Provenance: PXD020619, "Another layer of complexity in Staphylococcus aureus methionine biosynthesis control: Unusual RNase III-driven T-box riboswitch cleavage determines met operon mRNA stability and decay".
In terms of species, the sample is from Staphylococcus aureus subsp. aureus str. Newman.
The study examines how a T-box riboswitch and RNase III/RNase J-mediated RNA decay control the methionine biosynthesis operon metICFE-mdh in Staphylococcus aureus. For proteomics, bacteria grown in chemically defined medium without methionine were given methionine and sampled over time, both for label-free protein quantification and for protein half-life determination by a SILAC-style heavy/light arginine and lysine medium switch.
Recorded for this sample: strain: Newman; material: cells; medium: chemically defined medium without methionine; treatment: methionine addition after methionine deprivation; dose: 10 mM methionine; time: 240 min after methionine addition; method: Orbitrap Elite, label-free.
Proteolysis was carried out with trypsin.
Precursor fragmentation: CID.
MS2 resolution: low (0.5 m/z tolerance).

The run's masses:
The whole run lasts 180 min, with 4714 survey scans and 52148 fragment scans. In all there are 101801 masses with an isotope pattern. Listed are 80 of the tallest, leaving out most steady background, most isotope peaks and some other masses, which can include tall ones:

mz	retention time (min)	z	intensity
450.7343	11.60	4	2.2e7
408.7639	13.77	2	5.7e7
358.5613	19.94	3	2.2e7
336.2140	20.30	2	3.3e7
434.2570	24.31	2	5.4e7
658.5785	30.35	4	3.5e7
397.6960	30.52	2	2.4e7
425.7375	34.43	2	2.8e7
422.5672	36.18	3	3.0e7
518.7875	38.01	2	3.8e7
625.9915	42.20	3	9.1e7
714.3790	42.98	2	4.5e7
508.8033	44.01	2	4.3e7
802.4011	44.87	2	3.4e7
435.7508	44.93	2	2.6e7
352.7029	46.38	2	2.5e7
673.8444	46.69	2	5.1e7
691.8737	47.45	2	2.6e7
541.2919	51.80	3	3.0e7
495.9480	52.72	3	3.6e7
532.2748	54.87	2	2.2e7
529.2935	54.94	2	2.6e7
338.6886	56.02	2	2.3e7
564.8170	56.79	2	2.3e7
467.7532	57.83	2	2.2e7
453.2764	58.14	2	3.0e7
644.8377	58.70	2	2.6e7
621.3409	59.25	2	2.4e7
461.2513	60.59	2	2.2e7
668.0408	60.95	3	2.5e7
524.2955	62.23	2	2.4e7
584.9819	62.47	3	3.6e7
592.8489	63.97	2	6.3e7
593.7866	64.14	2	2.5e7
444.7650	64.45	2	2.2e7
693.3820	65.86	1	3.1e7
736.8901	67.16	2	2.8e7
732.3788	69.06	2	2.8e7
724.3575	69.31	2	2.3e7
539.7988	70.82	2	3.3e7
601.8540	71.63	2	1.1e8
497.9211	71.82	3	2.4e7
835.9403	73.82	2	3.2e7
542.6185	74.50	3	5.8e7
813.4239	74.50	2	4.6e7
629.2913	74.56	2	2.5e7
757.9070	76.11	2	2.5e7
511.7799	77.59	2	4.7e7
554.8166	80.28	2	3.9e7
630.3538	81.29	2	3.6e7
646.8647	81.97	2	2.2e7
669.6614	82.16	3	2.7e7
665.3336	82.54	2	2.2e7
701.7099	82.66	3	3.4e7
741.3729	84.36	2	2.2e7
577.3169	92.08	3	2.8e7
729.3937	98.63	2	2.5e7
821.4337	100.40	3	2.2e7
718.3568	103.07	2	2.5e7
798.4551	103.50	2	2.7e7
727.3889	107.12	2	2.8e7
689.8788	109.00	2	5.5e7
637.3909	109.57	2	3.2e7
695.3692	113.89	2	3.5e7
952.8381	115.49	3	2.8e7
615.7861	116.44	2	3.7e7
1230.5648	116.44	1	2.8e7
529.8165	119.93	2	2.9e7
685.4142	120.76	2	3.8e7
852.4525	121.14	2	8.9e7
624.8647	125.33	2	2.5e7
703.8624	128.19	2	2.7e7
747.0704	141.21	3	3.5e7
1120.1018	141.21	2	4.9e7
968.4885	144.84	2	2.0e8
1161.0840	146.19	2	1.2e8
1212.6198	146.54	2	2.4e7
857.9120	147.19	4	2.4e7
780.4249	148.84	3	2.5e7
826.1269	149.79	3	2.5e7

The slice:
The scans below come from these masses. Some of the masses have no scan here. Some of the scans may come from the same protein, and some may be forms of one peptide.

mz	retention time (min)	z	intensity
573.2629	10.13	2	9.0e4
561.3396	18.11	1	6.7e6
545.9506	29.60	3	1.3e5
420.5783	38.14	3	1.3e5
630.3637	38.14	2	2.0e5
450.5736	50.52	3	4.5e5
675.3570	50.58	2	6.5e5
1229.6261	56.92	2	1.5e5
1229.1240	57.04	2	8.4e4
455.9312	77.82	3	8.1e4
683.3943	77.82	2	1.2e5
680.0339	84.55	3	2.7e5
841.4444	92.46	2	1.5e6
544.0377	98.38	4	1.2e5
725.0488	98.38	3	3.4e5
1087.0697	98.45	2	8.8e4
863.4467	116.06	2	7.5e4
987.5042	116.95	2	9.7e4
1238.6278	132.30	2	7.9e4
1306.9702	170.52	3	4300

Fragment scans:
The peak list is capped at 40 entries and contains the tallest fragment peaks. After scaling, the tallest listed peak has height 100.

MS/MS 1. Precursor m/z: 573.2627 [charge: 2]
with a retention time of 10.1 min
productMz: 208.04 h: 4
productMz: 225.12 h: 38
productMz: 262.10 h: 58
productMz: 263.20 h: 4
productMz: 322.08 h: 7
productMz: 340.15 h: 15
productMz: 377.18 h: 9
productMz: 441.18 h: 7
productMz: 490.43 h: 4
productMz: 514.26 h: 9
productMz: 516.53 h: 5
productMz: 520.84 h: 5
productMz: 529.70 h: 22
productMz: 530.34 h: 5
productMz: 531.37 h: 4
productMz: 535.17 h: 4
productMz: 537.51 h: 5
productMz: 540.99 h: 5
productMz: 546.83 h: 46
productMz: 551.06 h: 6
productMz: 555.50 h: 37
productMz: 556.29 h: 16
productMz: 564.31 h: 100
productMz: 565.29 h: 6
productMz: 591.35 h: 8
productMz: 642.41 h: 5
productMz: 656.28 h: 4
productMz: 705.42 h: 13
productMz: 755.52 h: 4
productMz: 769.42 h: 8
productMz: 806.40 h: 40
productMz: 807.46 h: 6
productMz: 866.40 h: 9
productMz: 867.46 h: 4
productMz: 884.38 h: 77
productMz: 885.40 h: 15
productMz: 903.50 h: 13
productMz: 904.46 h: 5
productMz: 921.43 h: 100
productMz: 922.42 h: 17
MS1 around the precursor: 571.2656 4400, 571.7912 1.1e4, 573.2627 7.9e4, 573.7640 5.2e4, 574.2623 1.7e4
Marked peaks:
* 262.10 = y2 +SR
* 377.18 = y3 +D
* 490.43 = y4 +I
* 591.35 = y5 +T
* 705.42 = y6 +N
* 806.40 = y7 +T
* 921.43 = y8 +D
* 529.70 = y9++ +H
* 225.12 = b2 +SH
* 340.15 = b3 +D
* 441.18 = b4 +T
* 656.28 = b6 +NT
* 769.42 = b7 +I
* 884.38 = b8 +D
* 903.50 = y8-H2O
* 208.04 = b2-NH3
* 322.08 = b3-H2O
* 866.40 = b8-H2O
* 564.31 = prec-H2O++
* 807.46 = y7 iso1
* 885.40 = b8 iso1
* 922.42 = y8 iso1
Candidate: SHDTNTIDSR [near certain]
Protein: Probable quinol oxidase subunit 3 (qoxC, Q99V38)

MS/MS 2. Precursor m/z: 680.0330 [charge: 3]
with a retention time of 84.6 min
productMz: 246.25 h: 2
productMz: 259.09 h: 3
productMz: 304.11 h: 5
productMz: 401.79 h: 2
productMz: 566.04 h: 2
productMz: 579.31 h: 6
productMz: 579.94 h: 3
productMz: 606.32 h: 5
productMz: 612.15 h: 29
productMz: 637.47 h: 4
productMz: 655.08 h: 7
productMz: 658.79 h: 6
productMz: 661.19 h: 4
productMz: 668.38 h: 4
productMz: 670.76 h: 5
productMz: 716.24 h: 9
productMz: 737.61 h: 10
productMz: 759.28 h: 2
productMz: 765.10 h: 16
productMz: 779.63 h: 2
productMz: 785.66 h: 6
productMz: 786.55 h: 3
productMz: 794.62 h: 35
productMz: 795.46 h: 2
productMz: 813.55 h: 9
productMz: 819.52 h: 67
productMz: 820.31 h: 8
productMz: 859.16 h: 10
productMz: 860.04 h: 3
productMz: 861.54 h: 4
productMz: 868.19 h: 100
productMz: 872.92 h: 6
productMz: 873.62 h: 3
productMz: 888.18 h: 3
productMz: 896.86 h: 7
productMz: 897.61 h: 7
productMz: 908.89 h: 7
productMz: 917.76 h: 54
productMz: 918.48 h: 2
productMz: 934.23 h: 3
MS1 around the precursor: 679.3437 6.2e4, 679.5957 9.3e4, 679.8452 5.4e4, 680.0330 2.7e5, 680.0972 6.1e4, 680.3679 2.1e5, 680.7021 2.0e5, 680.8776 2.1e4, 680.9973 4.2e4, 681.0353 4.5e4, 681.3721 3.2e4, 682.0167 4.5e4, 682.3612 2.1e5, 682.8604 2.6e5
Marked peaks:
* 246.25 = y2 +VK
* 401.79 = y7++
* 579.94 = y10++ +IKD
* 637.47 = y11++ +D
* 737.61 = y13++ +TV
* 794.62 = y14++ +N
* 868.19 = y15++ +F
* 917.76 = y16++ +V
* 612.15 = y16+++
* 304.11 = b3 +GFV
* 765.10 = b7
* 896.86 = b16++
* 859.16 = y15-H2O++
Candidate: GFVFNTVDIKDGELKEVK [very likely]
Protein: DEAD-box ATP-dependent RNA helicase CshB (cshB, A0A0H3KGR0)

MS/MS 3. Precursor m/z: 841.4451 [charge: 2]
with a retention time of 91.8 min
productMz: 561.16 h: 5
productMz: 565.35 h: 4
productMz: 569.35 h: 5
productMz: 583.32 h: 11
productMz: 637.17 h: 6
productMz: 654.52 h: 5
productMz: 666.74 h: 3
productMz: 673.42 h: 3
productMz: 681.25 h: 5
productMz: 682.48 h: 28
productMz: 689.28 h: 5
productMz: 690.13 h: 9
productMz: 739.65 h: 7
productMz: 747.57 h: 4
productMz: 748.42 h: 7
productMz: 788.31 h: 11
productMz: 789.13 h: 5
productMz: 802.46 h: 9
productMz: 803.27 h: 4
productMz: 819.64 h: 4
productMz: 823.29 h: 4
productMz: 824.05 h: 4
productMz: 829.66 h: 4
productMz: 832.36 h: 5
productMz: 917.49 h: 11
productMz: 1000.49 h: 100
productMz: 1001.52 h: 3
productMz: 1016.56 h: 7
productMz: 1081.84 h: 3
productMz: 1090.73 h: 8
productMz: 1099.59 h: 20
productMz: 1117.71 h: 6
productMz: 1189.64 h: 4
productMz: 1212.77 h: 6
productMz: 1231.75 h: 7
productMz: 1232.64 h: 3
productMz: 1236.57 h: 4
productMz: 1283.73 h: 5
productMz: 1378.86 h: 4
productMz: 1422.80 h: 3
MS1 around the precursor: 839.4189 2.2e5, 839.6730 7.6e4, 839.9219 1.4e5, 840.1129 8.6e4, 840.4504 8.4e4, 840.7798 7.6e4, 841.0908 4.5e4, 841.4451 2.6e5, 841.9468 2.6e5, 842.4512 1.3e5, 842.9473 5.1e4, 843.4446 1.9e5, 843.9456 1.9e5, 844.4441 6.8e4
Marked peaks:
* 561.16 = y5
* 689.28 = y6 +K
* 802.46 = y7 +I
* 917.49 = y8 +D
* 1016.56 = y9 +V
* 1117.71 = y10 +T
* 1231.75 = y11 +N
* 1378.86 = y12 +F
* 690.13 = y12++
* 565.35 = b5
* 1236.57 = b11
* 1422.80 = b13 +GE
* 1099.59 = y10-H2O
* 748.42 = b7-NH3
* 803.27 = y7 iso1
* 1232.64 = y11 iso1
Candidate: GFVFNTVDIKDGELK [near certain]
Protein: DEAD-box ATP-dependent RNA helicase CshB (cshB, A0A0H3KGR0)

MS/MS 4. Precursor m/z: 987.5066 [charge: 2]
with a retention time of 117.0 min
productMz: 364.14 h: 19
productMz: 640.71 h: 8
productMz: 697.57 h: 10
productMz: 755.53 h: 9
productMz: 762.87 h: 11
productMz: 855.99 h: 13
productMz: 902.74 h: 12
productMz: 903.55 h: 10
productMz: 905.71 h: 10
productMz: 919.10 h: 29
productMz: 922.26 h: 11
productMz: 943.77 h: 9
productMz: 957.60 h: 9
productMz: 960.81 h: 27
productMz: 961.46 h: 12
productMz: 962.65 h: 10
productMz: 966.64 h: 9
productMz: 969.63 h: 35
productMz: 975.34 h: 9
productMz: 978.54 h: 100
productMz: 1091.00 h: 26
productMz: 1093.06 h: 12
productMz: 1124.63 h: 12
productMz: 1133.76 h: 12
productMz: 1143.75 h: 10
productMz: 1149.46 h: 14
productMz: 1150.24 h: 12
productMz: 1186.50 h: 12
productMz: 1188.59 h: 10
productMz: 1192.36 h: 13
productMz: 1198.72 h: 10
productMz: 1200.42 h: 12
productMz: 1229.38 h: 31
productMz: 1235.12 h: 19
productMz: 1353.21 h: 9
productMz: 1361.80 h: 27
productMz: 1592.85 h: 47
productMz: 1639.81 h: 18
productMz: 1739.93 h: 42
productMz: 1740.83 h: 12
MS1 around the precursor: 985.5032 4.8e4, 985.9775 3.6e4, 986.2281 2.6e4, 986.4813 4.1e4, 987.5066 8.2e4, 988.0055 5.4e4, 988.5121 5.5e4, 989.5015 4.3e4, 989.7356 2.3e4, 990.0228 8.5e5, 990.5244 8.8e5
Marked peaks:
* 961.46 = y9
* 1188.59 = y11 +NL
* 1592.85 = y14 +EQF
* 1739.93 = y15 +F
* 919.10 = y16++ +P
* 1229.38 = b10
* 364.14 = b3-H2O
* 1124.63 = b9-H2O
* 1639.81 = b14-H2O
* 978.54 = prec-H2O++
* 1740.83 = y15 iso1
Candidate: HPFEQFNLESSLIDAVK [very likely]
Protein: DEAD-box ATP-dependent RNA helicase CshB (cshB, A0A0H3KGR0)

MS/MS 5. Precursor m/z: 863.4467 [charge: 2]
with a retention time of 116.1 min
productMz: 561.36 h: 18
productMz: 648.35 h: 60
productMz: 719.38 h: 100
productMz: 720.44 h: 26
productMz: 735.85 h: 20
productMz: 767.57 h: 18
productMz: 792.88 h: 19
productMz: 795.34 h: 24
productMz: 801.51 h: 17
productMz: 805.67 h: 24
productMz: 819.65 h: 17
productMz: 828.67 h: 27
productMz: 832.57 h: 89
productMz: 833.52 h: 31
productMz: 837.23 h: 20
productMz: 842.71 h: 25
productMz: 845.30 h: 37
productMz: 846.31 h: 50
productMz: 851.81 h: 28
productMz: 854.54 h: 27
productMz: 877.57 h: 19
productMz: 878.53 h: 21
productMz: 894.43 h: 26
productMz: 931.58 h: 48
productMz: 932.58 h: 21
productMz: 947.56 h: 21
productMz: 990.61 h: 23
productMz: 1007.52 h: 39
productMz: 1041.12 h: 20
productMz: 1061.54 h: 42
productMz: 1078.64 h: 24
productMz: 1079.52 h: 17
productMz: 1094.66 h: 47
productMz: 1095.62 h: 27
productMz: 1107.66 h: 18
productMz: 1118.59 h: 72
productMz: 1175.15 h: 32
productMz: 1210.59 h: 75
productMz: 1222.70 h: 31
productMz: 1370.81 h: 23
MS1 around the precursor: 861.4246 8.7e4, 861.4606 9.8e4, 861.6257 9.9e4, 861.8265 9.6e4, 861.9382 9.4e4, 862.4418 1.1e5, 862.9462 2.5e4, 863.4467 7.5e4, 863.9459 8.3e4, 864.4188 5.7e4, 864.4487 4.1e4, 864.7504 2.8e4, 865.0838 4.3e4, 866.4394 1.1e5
Marked peaks:
* 561.36 = y5
* 648.35 = y6 +S
* 719.38 = y7 +A
* 832.57 = y8 +I
* 931.58 = y9 +V
* 1094.66 = y10 +Y
* 1222.70 = y11 +Q
* 795.34 = b6
* 894.43 = b7 +V
* 1007.52 = b8 +I
* 1078.64 = b9 +A
* 990.61 = b8-NH3
* 1061.54 = b9-NH3
* 854.54 = prec-H2O++
* 720.44 = y7 iso1
* 833.52 = y8 iso1
* 932.58 = y9 iso1
* 1079.52 = b9 iso1
* 1095.62 = y10 iso1
Candidate: NLEFQYVIASDLASR [near certain]
Protein: DEAD-box ATP-dependent RNA helicase CshB (cshB, A0A0H3KGR0)

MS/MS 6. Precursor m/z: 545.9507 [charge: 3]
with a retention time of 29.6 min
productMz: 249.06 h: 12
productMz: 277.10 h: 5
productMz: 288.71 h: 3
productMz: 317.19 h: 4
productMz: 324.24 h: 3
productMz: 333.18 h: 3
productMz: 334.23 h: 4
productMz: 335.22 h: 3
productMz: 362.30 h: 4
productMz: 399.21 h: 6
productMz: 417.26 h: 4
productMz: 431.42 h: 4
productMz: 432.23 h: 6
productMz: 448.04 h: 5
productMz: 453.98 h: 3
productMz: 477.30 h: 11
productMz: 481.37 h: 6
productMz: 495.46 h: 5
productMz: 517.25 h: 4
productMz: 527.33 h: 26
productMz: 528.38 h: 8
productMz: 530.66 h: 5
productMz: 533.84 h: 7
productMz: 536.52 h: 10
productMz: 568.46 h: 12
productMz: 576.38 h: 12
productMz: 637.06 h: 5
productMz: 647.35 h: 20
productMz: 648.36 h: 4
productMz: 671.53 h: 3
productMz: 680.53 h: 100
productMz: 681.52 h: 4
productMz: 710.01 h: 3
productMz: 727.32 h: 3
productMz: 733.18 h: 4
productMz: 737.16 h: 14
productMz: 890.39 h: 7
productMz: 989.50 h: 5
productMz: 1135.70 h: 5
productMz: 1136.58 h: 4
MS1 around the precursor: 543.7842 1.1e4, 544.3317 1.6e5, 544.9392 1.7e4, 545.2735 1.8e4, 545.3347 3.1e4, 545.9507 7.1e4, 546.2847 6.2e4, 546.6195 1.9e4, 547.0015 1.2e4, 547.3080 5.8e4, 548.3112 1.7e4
Marked peaks:
* 362.30 = y3 +SKK
* 477.30 = y4 +D
* 576.38 = y5 +V
* 288.71 = y5++
* 647.35 = y6 +A
* 324.24 = y6++
* 1135.70 = y10
* 568.46 = y10++
* 637.06 = y11++ +H
* 680.53 = y12++ +S
* 737.16 = y13++ +L
* 277.10 = b2 +YL
* 727.32 = b6
* 890.39 = b7 +Y
* 989.50 = b8 +V
* 495.46 = b8++
* 249.06 = a2
* 648.36 = y6 iso1
* 1136.58 = y10 iso1
Candidate: YLSHPEYVAVDSKK [near certain]
Protein: DEAD-box ATP-dependent RNA helicase CshB (cshB, A0A0H3KGR0)

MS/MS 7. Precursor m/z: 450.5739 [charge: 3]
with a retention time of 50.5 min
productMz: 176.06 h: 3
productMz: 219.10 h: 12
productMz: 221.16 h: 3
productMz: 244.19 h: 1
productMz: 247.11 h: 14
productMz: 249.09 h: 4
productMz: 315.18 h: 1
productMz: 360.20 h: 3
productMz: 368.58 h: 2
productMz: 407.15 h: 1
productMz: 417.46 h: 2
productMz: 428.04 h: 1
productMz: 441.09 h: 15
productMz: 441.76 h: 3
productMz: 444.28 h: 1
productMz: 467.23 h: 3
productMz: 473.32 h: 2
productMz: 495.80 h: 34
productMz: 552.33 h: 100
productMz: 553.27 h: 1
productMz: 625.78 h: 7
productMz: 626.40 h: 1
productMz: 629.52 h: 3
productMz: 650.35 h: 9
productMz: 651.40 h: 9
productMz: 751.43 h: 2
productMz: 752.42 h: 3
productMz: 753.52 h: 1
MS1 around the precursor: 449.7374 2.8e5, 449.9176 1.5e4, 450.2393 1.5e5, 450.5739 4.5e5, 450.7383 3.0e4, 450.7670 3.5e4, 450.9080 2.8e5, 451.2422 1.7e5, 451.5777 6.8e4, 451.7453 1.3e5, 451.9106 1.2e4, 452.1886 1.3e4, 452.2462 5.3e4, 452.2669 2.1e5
Marked peaks:
* 495.80 = y9++
* 552.33 = y10++ +I
* 625.78 = y11++ +F
* 247.11 = b2 +VF
* 360.20 = b3 +I
* 219.10 = a2
Candidate: VFIGGTDIEKDR [very likely]
Protein: DEAD-box ATP-dependent RNA helicase CshB (cshB, A0A0H3KGR0)

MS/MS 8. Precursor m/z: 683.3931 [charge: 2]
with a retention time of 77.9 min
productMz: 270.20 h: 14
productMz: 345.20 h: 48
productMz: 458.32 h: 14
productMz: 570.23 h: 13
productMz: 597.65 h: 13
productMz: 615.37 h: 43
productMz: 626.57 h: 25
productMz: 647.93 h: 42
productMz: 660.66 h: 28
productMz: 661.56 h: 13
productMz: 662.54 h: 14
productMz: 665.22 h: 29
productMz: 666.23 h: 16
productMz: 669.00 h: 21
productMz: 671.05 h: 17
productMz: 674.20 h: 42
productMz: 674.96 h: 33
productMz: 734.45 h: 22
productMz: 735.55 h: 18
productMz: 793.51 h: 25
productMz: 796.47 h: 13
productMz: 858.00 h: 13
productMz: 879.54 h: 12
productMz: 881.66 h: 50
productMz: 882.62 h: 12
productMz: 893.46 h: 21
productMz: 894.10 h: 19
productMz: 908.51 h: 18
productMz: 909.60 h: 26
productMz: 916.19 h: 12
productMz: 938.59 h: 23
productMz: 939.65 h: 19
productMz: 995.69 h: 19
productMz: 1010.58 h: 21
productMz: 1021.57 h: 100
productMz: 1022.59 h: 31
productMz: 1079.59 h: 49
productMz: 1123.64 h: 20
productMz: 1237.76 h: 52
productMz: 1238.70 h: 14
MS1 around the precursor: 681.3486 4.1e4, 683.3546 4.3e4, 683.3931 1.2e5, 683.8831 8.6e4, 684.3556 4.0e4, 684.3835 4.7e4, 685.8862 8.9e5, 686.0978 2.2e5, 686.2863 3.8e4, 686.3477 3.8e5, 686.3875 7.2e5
Marked peaks:
* 345.20 = y3 +PTK
* 458.32 = y4 +I
* 734.45 = y6 +YL
* 881.66 = y7 +F
* 1010.58 = y8 +E
* 1123.64 = y9 +I
* 1237.76 = y10 +N
* 908.51 = b7
* 1021.57 = b8 +I
* 674.20 = prec-H2O++
* 882.62 = y7 iso1
* 1022.59 = b8 iso1
* 1238.70 = y10 iso1
Candidate: KNIEFYLIPTK [near certain]
Protein: DEAD-box ATP-dependent RNA helicase CshB (cshB, A0A0H3KGR0)

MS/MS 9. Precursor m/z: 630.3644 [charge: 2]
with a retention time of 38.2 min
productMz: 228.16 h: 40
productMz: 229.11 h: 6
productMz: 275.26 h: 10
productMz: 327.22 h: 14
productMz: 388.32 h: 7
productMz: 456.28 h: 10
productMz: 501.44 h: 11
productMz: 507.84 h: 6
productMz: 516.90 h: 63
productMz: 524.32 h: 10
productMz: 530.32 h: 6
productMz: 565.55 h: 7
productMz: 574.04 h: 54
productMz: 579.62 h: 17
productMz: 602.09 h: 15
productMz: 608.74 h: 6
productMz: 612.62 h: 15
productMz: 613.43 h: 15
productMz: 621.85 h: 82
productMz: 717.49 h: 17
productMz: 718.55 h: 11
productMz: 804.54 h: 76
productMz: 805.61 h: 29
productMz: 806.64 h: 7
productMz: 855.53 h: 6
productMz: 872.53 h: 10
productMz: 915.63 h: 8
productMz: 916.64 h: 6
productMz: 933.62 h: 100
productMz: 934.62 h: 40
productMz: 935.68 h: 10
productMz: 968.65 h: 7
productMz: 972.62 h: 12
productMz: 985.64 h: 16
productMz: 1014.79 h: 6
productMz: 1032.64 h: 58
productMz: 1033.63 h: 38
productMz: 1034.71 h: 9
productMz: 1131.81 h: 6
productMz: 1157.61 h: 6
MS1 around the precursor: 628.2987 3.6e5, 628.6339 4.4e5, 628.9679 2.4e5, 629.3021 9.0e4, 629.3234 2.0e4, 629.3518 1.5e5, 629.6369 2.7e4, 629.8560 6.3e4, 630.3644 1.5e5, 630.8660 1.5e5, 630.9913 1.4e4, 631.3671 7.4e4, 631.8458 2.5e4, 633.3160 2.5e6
Marked peaks:
* 275.26 = y2 +KK
* 388.32 = y3 +I
* 501.44 = y4 +I
* 717.49 = y6 +SE
* 804.54 = y7 +S
* 933.62 = y8 +E
* 1032.64 = y9 +V
* 516.90 = y9++
* 574.04 = y10++ +N
* 228.16 = b2 +LN
* 327.22 = b3 +V
* 456.28 = b4 +E
* 872.53 = b8
* 985.64 = b9 +I
* 915.63 = y8-H2O
* 507.84 = y9-H2O++
* 855.53 = b8-NH3
* 968.65 = b9-NH3
* 621.85 = prec-H2O++
* 805.61 = y7 iso1
* 934.62 = y8 iso1
* 1033.63 = y9 iso1
Candidate: LNVESSEIIKK [near certain]
Protein: Translation initiation factor IF-2 (infB, A6QGG8)

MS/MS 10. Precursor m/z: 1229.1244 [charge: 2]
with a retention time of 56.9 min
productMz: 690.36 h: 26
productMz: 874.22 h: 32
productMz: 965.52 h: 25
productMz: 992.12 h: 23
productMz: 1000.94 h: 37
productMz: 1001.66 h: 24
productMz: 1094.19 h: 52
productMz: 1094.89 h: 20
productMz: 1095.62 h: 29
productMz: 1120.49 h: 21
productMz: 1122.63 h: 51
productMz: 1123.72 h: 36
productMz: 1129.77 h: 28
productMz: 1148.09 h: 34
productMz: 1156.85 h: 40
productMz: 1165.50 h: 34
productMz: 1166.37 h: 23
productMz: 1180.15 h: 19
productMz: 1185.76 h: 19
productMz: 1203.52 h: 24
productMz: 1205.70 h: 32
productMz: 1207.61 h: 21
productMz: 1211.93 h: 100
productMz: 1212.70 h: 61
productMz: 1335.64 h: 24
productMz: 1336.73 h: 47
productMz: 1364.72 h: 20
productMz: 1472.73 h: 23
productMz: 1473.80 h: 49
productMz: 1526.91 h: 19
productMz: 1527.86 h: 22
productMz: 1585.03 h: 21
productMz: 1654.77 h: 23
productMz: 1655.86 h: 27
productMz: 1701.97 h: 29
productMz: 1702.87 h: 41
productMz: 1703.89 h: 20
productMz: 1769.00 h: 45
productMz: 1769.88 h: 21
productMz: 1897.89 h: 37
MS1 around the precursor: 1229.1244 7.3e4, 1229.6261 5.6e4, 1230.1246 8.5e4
Marked peaks:
* 690.36 = y6
* 1165.50 = y10
* 1335.64 = y12 +IG
* 1472.73 = y13 +H
* 1701.97 = y15 +TQ
* 1000.94 = y19++
* 1122.63 = b12
* 1526.91 = b16
* 1654.77 = b17 +Q
* 1207.61 = a13
* 1123.72 = b12 iso1
* 1166.37 = y10 iso1
* 1527.86 = b16 iso1
* 1655.86 = b17 iso1
Candidate: VTAGEAGGITQHIGAYQIENDGKK [very likely]
Protein: Translation initiation factor IF-2 (infB, A6QGG8)

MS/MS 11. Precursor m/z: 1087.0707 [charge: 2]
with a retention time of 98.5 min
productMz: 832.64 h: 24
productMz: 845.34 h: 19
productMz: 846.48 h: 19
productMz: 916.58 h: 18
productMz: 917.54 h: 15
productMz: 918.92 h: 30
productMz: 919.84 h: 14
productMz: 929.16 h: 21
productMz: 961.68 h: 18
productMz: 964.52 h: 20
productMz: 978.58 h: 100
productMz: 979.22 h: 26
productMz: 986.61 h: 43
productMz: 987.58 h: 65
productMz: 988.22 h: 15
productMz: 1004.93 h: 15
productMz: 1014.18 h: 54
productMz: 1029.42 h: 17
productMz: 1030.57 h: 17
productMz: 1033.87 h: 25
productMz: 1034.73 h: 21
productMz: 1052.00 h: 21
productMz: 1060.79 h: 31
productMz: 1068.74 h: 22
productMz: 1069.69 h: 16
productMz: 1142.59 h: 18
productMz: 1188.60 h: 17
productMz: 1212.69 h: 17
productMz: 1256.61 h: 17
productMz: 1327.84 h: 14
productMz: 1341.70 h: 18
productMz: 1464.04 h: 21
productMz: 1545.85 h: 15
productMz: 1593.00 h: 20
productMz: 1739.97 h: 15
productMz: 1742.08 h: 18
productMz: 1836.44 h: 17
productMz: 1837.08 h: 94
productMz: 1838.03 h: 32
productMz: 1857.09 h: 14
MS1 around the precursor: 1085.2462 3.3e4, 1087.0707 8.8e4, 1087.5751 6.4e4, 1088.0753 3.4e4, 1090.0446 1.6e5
Relative to scan 4, the neutral mass is about 199.13 Da heavier. Shared peaks include scan 4's y9, y14 and y15.
Marked peaks:
* 832.64 = y8
* 961.68 = y9 +E
* 1464.04 = y13
* 1593.00 = y14 +E
* 1739.97 = y15 +F
* 1837.08 = y16 +P
* 987.58 = y17++ +H
* 1212.69 = b10
* 1341.70 = b11 +E
* 1742.08 = b15
* 1857.09 = b16 +D
* 929.16 = b16++
* 1014.18 = b18++ +AV
* 1838.03 = y16 iso1
Candidate: AKHPFEQFNLESSLIDAVK [near certain]
Protein: DEAD-box ATP-dependent RNA helicase CshB (cshB, A0A0H3KGR0)

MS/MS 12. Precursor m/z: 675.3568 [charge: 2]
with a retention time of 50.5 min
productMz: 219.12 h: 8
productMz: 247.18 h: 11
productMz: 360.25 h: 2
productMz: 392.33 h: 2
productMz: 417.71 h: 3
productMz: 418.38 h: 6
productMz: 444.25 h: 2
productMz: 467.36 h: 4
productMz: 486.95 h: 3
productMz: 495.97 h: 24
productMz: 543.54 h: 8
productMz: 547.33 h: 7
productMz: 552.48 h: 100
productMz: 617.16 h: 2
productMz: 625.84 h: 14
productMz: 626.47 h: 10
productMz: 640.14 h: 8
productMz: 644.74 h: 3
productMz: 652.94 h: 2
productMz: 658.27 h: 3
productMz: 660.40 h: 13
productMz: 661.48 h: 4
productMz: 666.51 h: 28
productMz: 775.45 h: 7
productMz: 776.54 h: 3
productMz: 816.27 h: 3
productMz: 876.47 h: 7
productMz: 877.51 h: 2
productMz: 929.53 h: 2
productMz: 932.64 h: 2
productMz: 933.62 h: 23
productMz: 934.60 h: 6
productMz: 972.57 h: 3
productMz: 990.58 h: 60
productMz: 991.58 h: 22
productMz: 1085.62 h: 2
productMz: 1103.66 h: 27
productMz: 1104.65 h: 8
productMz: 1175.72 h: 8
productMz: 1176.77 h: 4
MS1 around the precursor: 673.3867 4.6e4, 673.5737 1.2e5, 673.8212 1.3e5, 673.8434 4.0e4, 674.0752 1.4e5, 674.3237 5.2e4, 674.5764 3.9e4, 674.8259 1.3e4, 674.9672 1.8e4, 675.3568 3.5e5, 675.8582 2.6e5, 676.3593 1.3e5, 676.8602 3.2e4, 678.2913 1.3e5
Same neutral mass as scan 7, at another charge and at about the same time. The peaks in common include that scan's b2, b3, y9++, y10++ and y11++.
Marked peaks:
* 418.38 = y3 +KDR
* 547.33 = y4 +E
* 660.40 = y5 +I
* 775.45 = y6 +D
* 876.47 = y7 +T
* 933.62 = y8 +G
* 467.36 = y8++
* 990.58 = y9 +G
* 495.97 = y9++
* 1103.66 = y10 +I
* 552.48 = y10++
* 625.84 = y11++ +F
* 247.18 = b2 +VF
* 360.25 = b3 +I
* 932.64 = b9
* 1175.72 = b11 +KD
* 972.57 = y9-H2O
* 486.95 = y9-H2O++
* 1085.62 = y10-H2O
* 543.54 = y10-H2O++
* 219.12 = a2
* 666.51 = prec-H2O++
* 661.48 = y5 iso1
* 776.54 = y6 iso1
* 877.51 = y7 iso1
* 934.60 = y8 iso1
* 991.58 = y9 iso1
* 1104.65 = y10 iso1
* 1176.77 = b11 iso1
Candidate: VFIGGTDIEKDR [near certain]
Protein: DEAD-box ATP-dependent RNA helicase CshB (cshB, A0A0H3KGR0)

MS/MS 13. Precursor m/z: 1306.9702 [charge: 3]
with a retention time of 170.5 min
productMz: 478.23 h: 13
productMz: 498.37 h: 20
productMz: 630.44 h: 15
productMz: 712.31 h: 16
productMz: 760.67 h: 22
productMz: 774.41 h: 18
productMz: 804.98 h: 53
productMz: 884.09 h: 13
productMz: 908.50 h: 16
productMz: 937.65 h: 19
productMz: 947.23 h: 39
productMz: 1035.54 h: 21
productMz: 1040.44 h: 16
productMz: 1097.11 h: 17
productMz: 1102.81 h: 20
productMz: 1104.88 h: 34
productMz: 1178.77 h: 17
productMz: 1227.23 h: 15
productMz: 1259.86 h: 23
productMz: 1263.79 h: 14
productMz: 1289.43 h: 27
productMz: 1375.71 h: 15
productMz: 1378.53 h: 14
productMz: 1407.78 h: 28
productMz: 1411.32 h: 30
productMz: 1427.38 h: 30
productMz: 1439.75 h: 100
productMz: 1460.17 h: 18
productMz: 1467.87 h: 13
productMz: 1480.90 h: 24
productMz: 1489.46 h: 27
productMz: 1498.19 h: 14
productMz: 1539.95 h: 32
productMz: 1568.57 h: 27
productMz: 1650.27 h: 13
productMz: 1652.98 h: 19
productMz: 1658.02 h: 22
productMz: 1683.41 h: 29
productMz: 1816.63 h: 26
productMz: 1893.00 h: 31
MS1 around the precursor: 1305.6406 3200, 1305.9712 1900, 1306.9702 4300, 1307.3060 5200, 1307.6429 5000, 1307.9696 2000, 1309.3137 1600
Marked peaks: no assignments
Candidate: no reliable match

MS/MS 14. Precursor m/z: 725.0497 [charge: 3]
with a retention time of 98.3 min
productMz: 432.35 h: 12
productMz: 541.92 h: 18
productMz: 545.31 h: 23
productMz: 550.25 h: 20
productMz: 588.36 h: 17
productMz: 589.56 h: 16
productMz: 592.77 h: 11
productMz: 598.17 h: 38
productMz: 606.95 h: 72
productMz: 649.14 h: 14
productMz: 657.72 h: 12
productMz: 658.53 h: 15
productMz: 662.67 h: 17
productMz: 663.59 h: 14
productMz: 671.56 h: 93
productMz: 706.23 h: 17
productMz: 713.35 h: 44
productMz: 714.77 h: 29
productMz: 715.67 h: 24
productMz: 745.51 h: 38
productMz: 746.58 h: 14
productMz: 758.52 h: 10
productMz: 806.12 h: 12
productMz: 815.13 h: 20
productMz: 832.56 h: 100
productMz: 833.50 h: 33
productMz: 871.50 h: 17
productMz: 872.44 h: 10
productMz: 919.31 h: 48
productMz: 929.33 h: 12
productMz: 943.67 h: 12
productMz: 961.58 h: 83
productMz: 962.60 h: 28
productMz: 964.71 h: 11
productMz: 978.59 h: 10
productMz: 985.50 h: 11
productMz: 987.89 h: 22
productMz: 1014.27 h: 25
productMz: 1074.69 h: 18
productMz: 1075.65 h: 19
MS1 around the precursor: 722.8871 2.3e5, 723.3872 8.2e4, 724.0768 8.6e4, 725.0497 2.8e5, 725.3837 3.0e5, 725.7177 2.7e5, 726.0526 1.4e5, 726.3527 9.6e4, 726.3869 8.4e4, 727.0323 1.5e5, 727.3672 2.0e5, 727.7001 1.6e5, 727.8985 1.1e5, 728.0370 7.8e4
Same neutral mass as scan 11, at another charge and at about the same time. Recurring here: that scan's b16++, b18++, y8, y9 and y17++.
Marked peaks:
* 432.35 = y4
* 545.31 = y5 +I
* 658.53 = y6 +L
* 745.51 = y7 +S
* 832.56 = y8 +S
* 961.58 = y9 +E
* 1074.69 = y10 +L
* 919.31 = y16++
* 987.89 = y17++ +H
* 985.50 = b8
* 550.25 = b9++ +N
* 606.95 = b10++ +L
* 671.56 = b11++ +E
* 714.77 = b12++ +S
* 758.52 = b13++ +S
* 815.13 = b14++ +L
* 871.50 = b15++ +I
* 929.33 = b16++ +D
* 964.71 = b17++ +A
* 1014.27 = b18++ +V
* 978.59 = y17-H2O++
* 806.12 = b14-H2O++
* 746.58 = y7 iso1
* 833.50 = y8 iso1
* 962.60 = y9 iso1
Candidate: AKHPFEQFNLESSLIDAVK [near certain]
Protein: DEAD-box ATP-dependent RNA helicase CshB (cshB, A0A0H3KGR0)

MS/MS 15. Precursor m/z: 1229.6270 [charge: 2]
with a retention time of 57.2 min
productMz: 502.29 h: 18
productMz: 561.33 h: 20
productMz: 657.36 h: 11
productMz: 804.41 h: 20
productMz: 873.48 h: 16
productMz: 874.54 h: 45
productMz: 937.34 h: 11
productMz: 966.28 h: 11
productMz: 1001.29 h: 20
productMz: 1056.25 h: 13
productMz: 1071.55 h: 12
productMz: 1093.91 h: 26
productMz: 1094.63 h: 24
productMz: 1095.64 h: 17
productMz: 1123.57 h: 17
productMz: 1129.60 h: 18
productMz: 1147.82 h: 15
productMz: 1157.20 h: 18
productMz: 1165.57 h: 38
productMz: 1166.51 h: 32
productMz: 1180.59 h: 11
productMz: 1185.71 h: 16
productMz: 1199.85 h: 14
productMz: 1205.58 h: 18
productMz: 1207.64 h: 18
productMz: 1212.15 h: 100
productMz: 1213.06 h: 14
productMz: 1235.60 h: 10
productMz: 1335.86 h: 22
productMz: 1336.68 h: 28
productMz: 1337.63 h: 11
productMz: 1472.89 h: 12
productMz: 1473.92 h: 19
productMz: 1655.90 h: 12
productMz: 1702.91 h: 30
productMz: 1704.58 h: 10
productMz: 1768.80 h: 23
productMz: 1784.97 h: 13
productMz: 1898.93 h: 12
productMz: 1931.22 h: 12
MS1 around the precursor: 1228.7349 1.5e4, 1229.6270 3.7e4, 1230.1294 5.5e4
Marked peaks:
* 804.41 = y7
* 1336.68 = y12
* 1473.92 = y13 +H
* 1702.91 = y15 +TQ
* 937.34 = y17++ +GI
* 1001.29 = y19++ +AG
* 1129.60 = y22++ +AGE
* 1235.60 = b13
* 1205.58 = y11-H2O
* 1207.64 = a13
* 1337.63 = y12 iso1
Candidate: VTAGEAGGITQHIGAYQIEN(+0.98)DGKK [toss-up]; or VTAGEAGGITQHIGAYQ(+0.98)IENDGKK [long shot]; or VTAGEAGGITQ(+0.98)HIGAYQIENDGKK [long shot]
Protein: Translation initiation factor IF-2 (infB, A6QGG8)

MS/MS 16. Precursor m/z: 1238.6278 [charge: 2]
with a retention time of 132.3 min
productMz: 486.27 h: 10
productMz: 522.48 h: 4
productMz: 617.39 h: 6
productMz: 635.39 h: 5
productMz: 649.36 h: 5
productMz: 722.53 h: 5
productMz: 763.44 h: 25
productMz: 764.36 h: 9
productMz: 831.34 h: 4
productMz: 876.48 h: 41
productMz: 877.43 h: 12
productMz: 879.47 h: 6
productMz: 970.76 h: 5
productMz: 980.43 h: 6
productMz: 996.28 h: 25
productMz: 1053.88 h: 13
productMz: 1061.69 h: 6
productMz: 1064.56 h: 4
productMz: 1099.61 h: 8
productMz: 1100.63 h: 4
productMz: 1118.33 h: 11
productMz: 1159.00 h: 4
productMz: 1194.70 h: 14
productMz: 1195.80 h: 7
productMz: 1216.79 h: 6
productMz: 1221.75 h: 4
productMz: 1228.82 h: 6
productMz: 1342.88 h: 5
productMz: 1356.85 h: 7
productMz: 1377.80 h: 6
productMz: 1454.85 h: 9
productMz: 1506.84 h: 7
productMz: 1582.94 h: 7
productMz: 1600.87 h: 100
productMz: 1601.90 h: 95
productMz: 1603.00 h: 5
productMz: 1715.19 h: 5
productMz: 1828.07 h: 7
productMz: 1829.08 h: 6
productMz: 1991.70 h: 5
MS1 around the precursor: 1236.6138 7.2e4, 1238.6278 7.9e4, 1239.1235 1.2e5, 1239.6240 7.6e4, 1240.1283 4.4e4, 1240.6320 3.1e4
Marked peaks:
* 763.44 = y6
* 876.48 = y7 +L
* 970.76 = y16++
* 1600.87 = b14
* 1454.85 = b13-NH3
* 764.36 = y6 iso1
* 877.43 = y7 iso1
* 1601.90 = b14 iso1
Candidate: NGSYDRTVKTEYGELHLQIPR [toss-up]
Protein: Mutator family transposase (EIH03_07850, A0AB37XUW7), if the peptide is right

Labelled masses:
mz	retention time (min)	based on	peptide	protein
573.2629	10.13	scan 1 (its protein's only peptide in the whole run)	SHDTNTIDSR	qoxC (rests on one peptide)
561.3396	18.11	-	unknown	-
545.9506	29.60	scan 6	YLSHPEYVAVDSKK	cshB
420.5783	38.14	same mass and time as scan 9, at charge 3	LNVESSEIIKK	infB
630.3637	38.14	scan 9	LNVESSEIIKK	infB
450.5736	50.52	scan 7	VFIGGTDIEKDR	cshB
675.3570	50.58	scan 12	VFIGGTDIEKDR	cshB
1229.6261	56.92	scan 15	VTAGEAGGITQHIGAYQIEN(+0.98)DGKK (uncertain)	infB
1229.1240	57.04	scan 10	VTAGEAGGITQHIGAYQIENDGKK	infB
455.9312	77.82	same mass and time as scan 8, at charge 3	KNIEFYLIPTK	cshB
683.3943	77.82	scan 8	KNIEFYLIPTK	cshB
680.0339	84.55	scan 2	GFVFNTVDIKDGELKEVK	cshB
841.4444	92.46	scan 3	GFVFNTVDIKDGELK	cshB
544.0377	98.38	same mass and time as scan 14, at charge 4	AKHPFEQFNLESSLIDAVK	cshB
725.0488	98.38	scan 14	AKHPFEQFNLESSLIDAVK	cshB
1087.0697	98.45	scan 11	AKHPFEQFNLESSLIDAVK	cshB
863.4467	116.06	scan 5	NLEFQYVIASDLASR	cshB
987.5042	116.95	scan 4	HPFEQFNLESSLIDAVK	cshB
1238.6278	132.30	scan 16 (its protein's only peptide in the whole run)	NGSYDRTVKTEYGELHLQIPR (only a guess)	Mutator family transposase (A0AB37XUW7), if the peptide is right (rests on one peptide)
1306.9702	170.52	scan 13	unknown	-

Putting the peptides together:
- Scans 2, 3, 4, 5, 6, 7, 8, 11, 12 and 14: 8 peptides of DEAD-box ATP-dependent RNA helicase CshB (cshB, A0A0H3KGR0). These scans cover residues 2-20, 106-117, 199-212, 216-226, 291-305 and 362-379 of its 448 residues.
- Scans 9, 10 and 15: 2 peptides of Translation initiation factor IF-2 (infB, A6QGG8). These scans cover residues 141-151 and 234-257 of its 705 residues.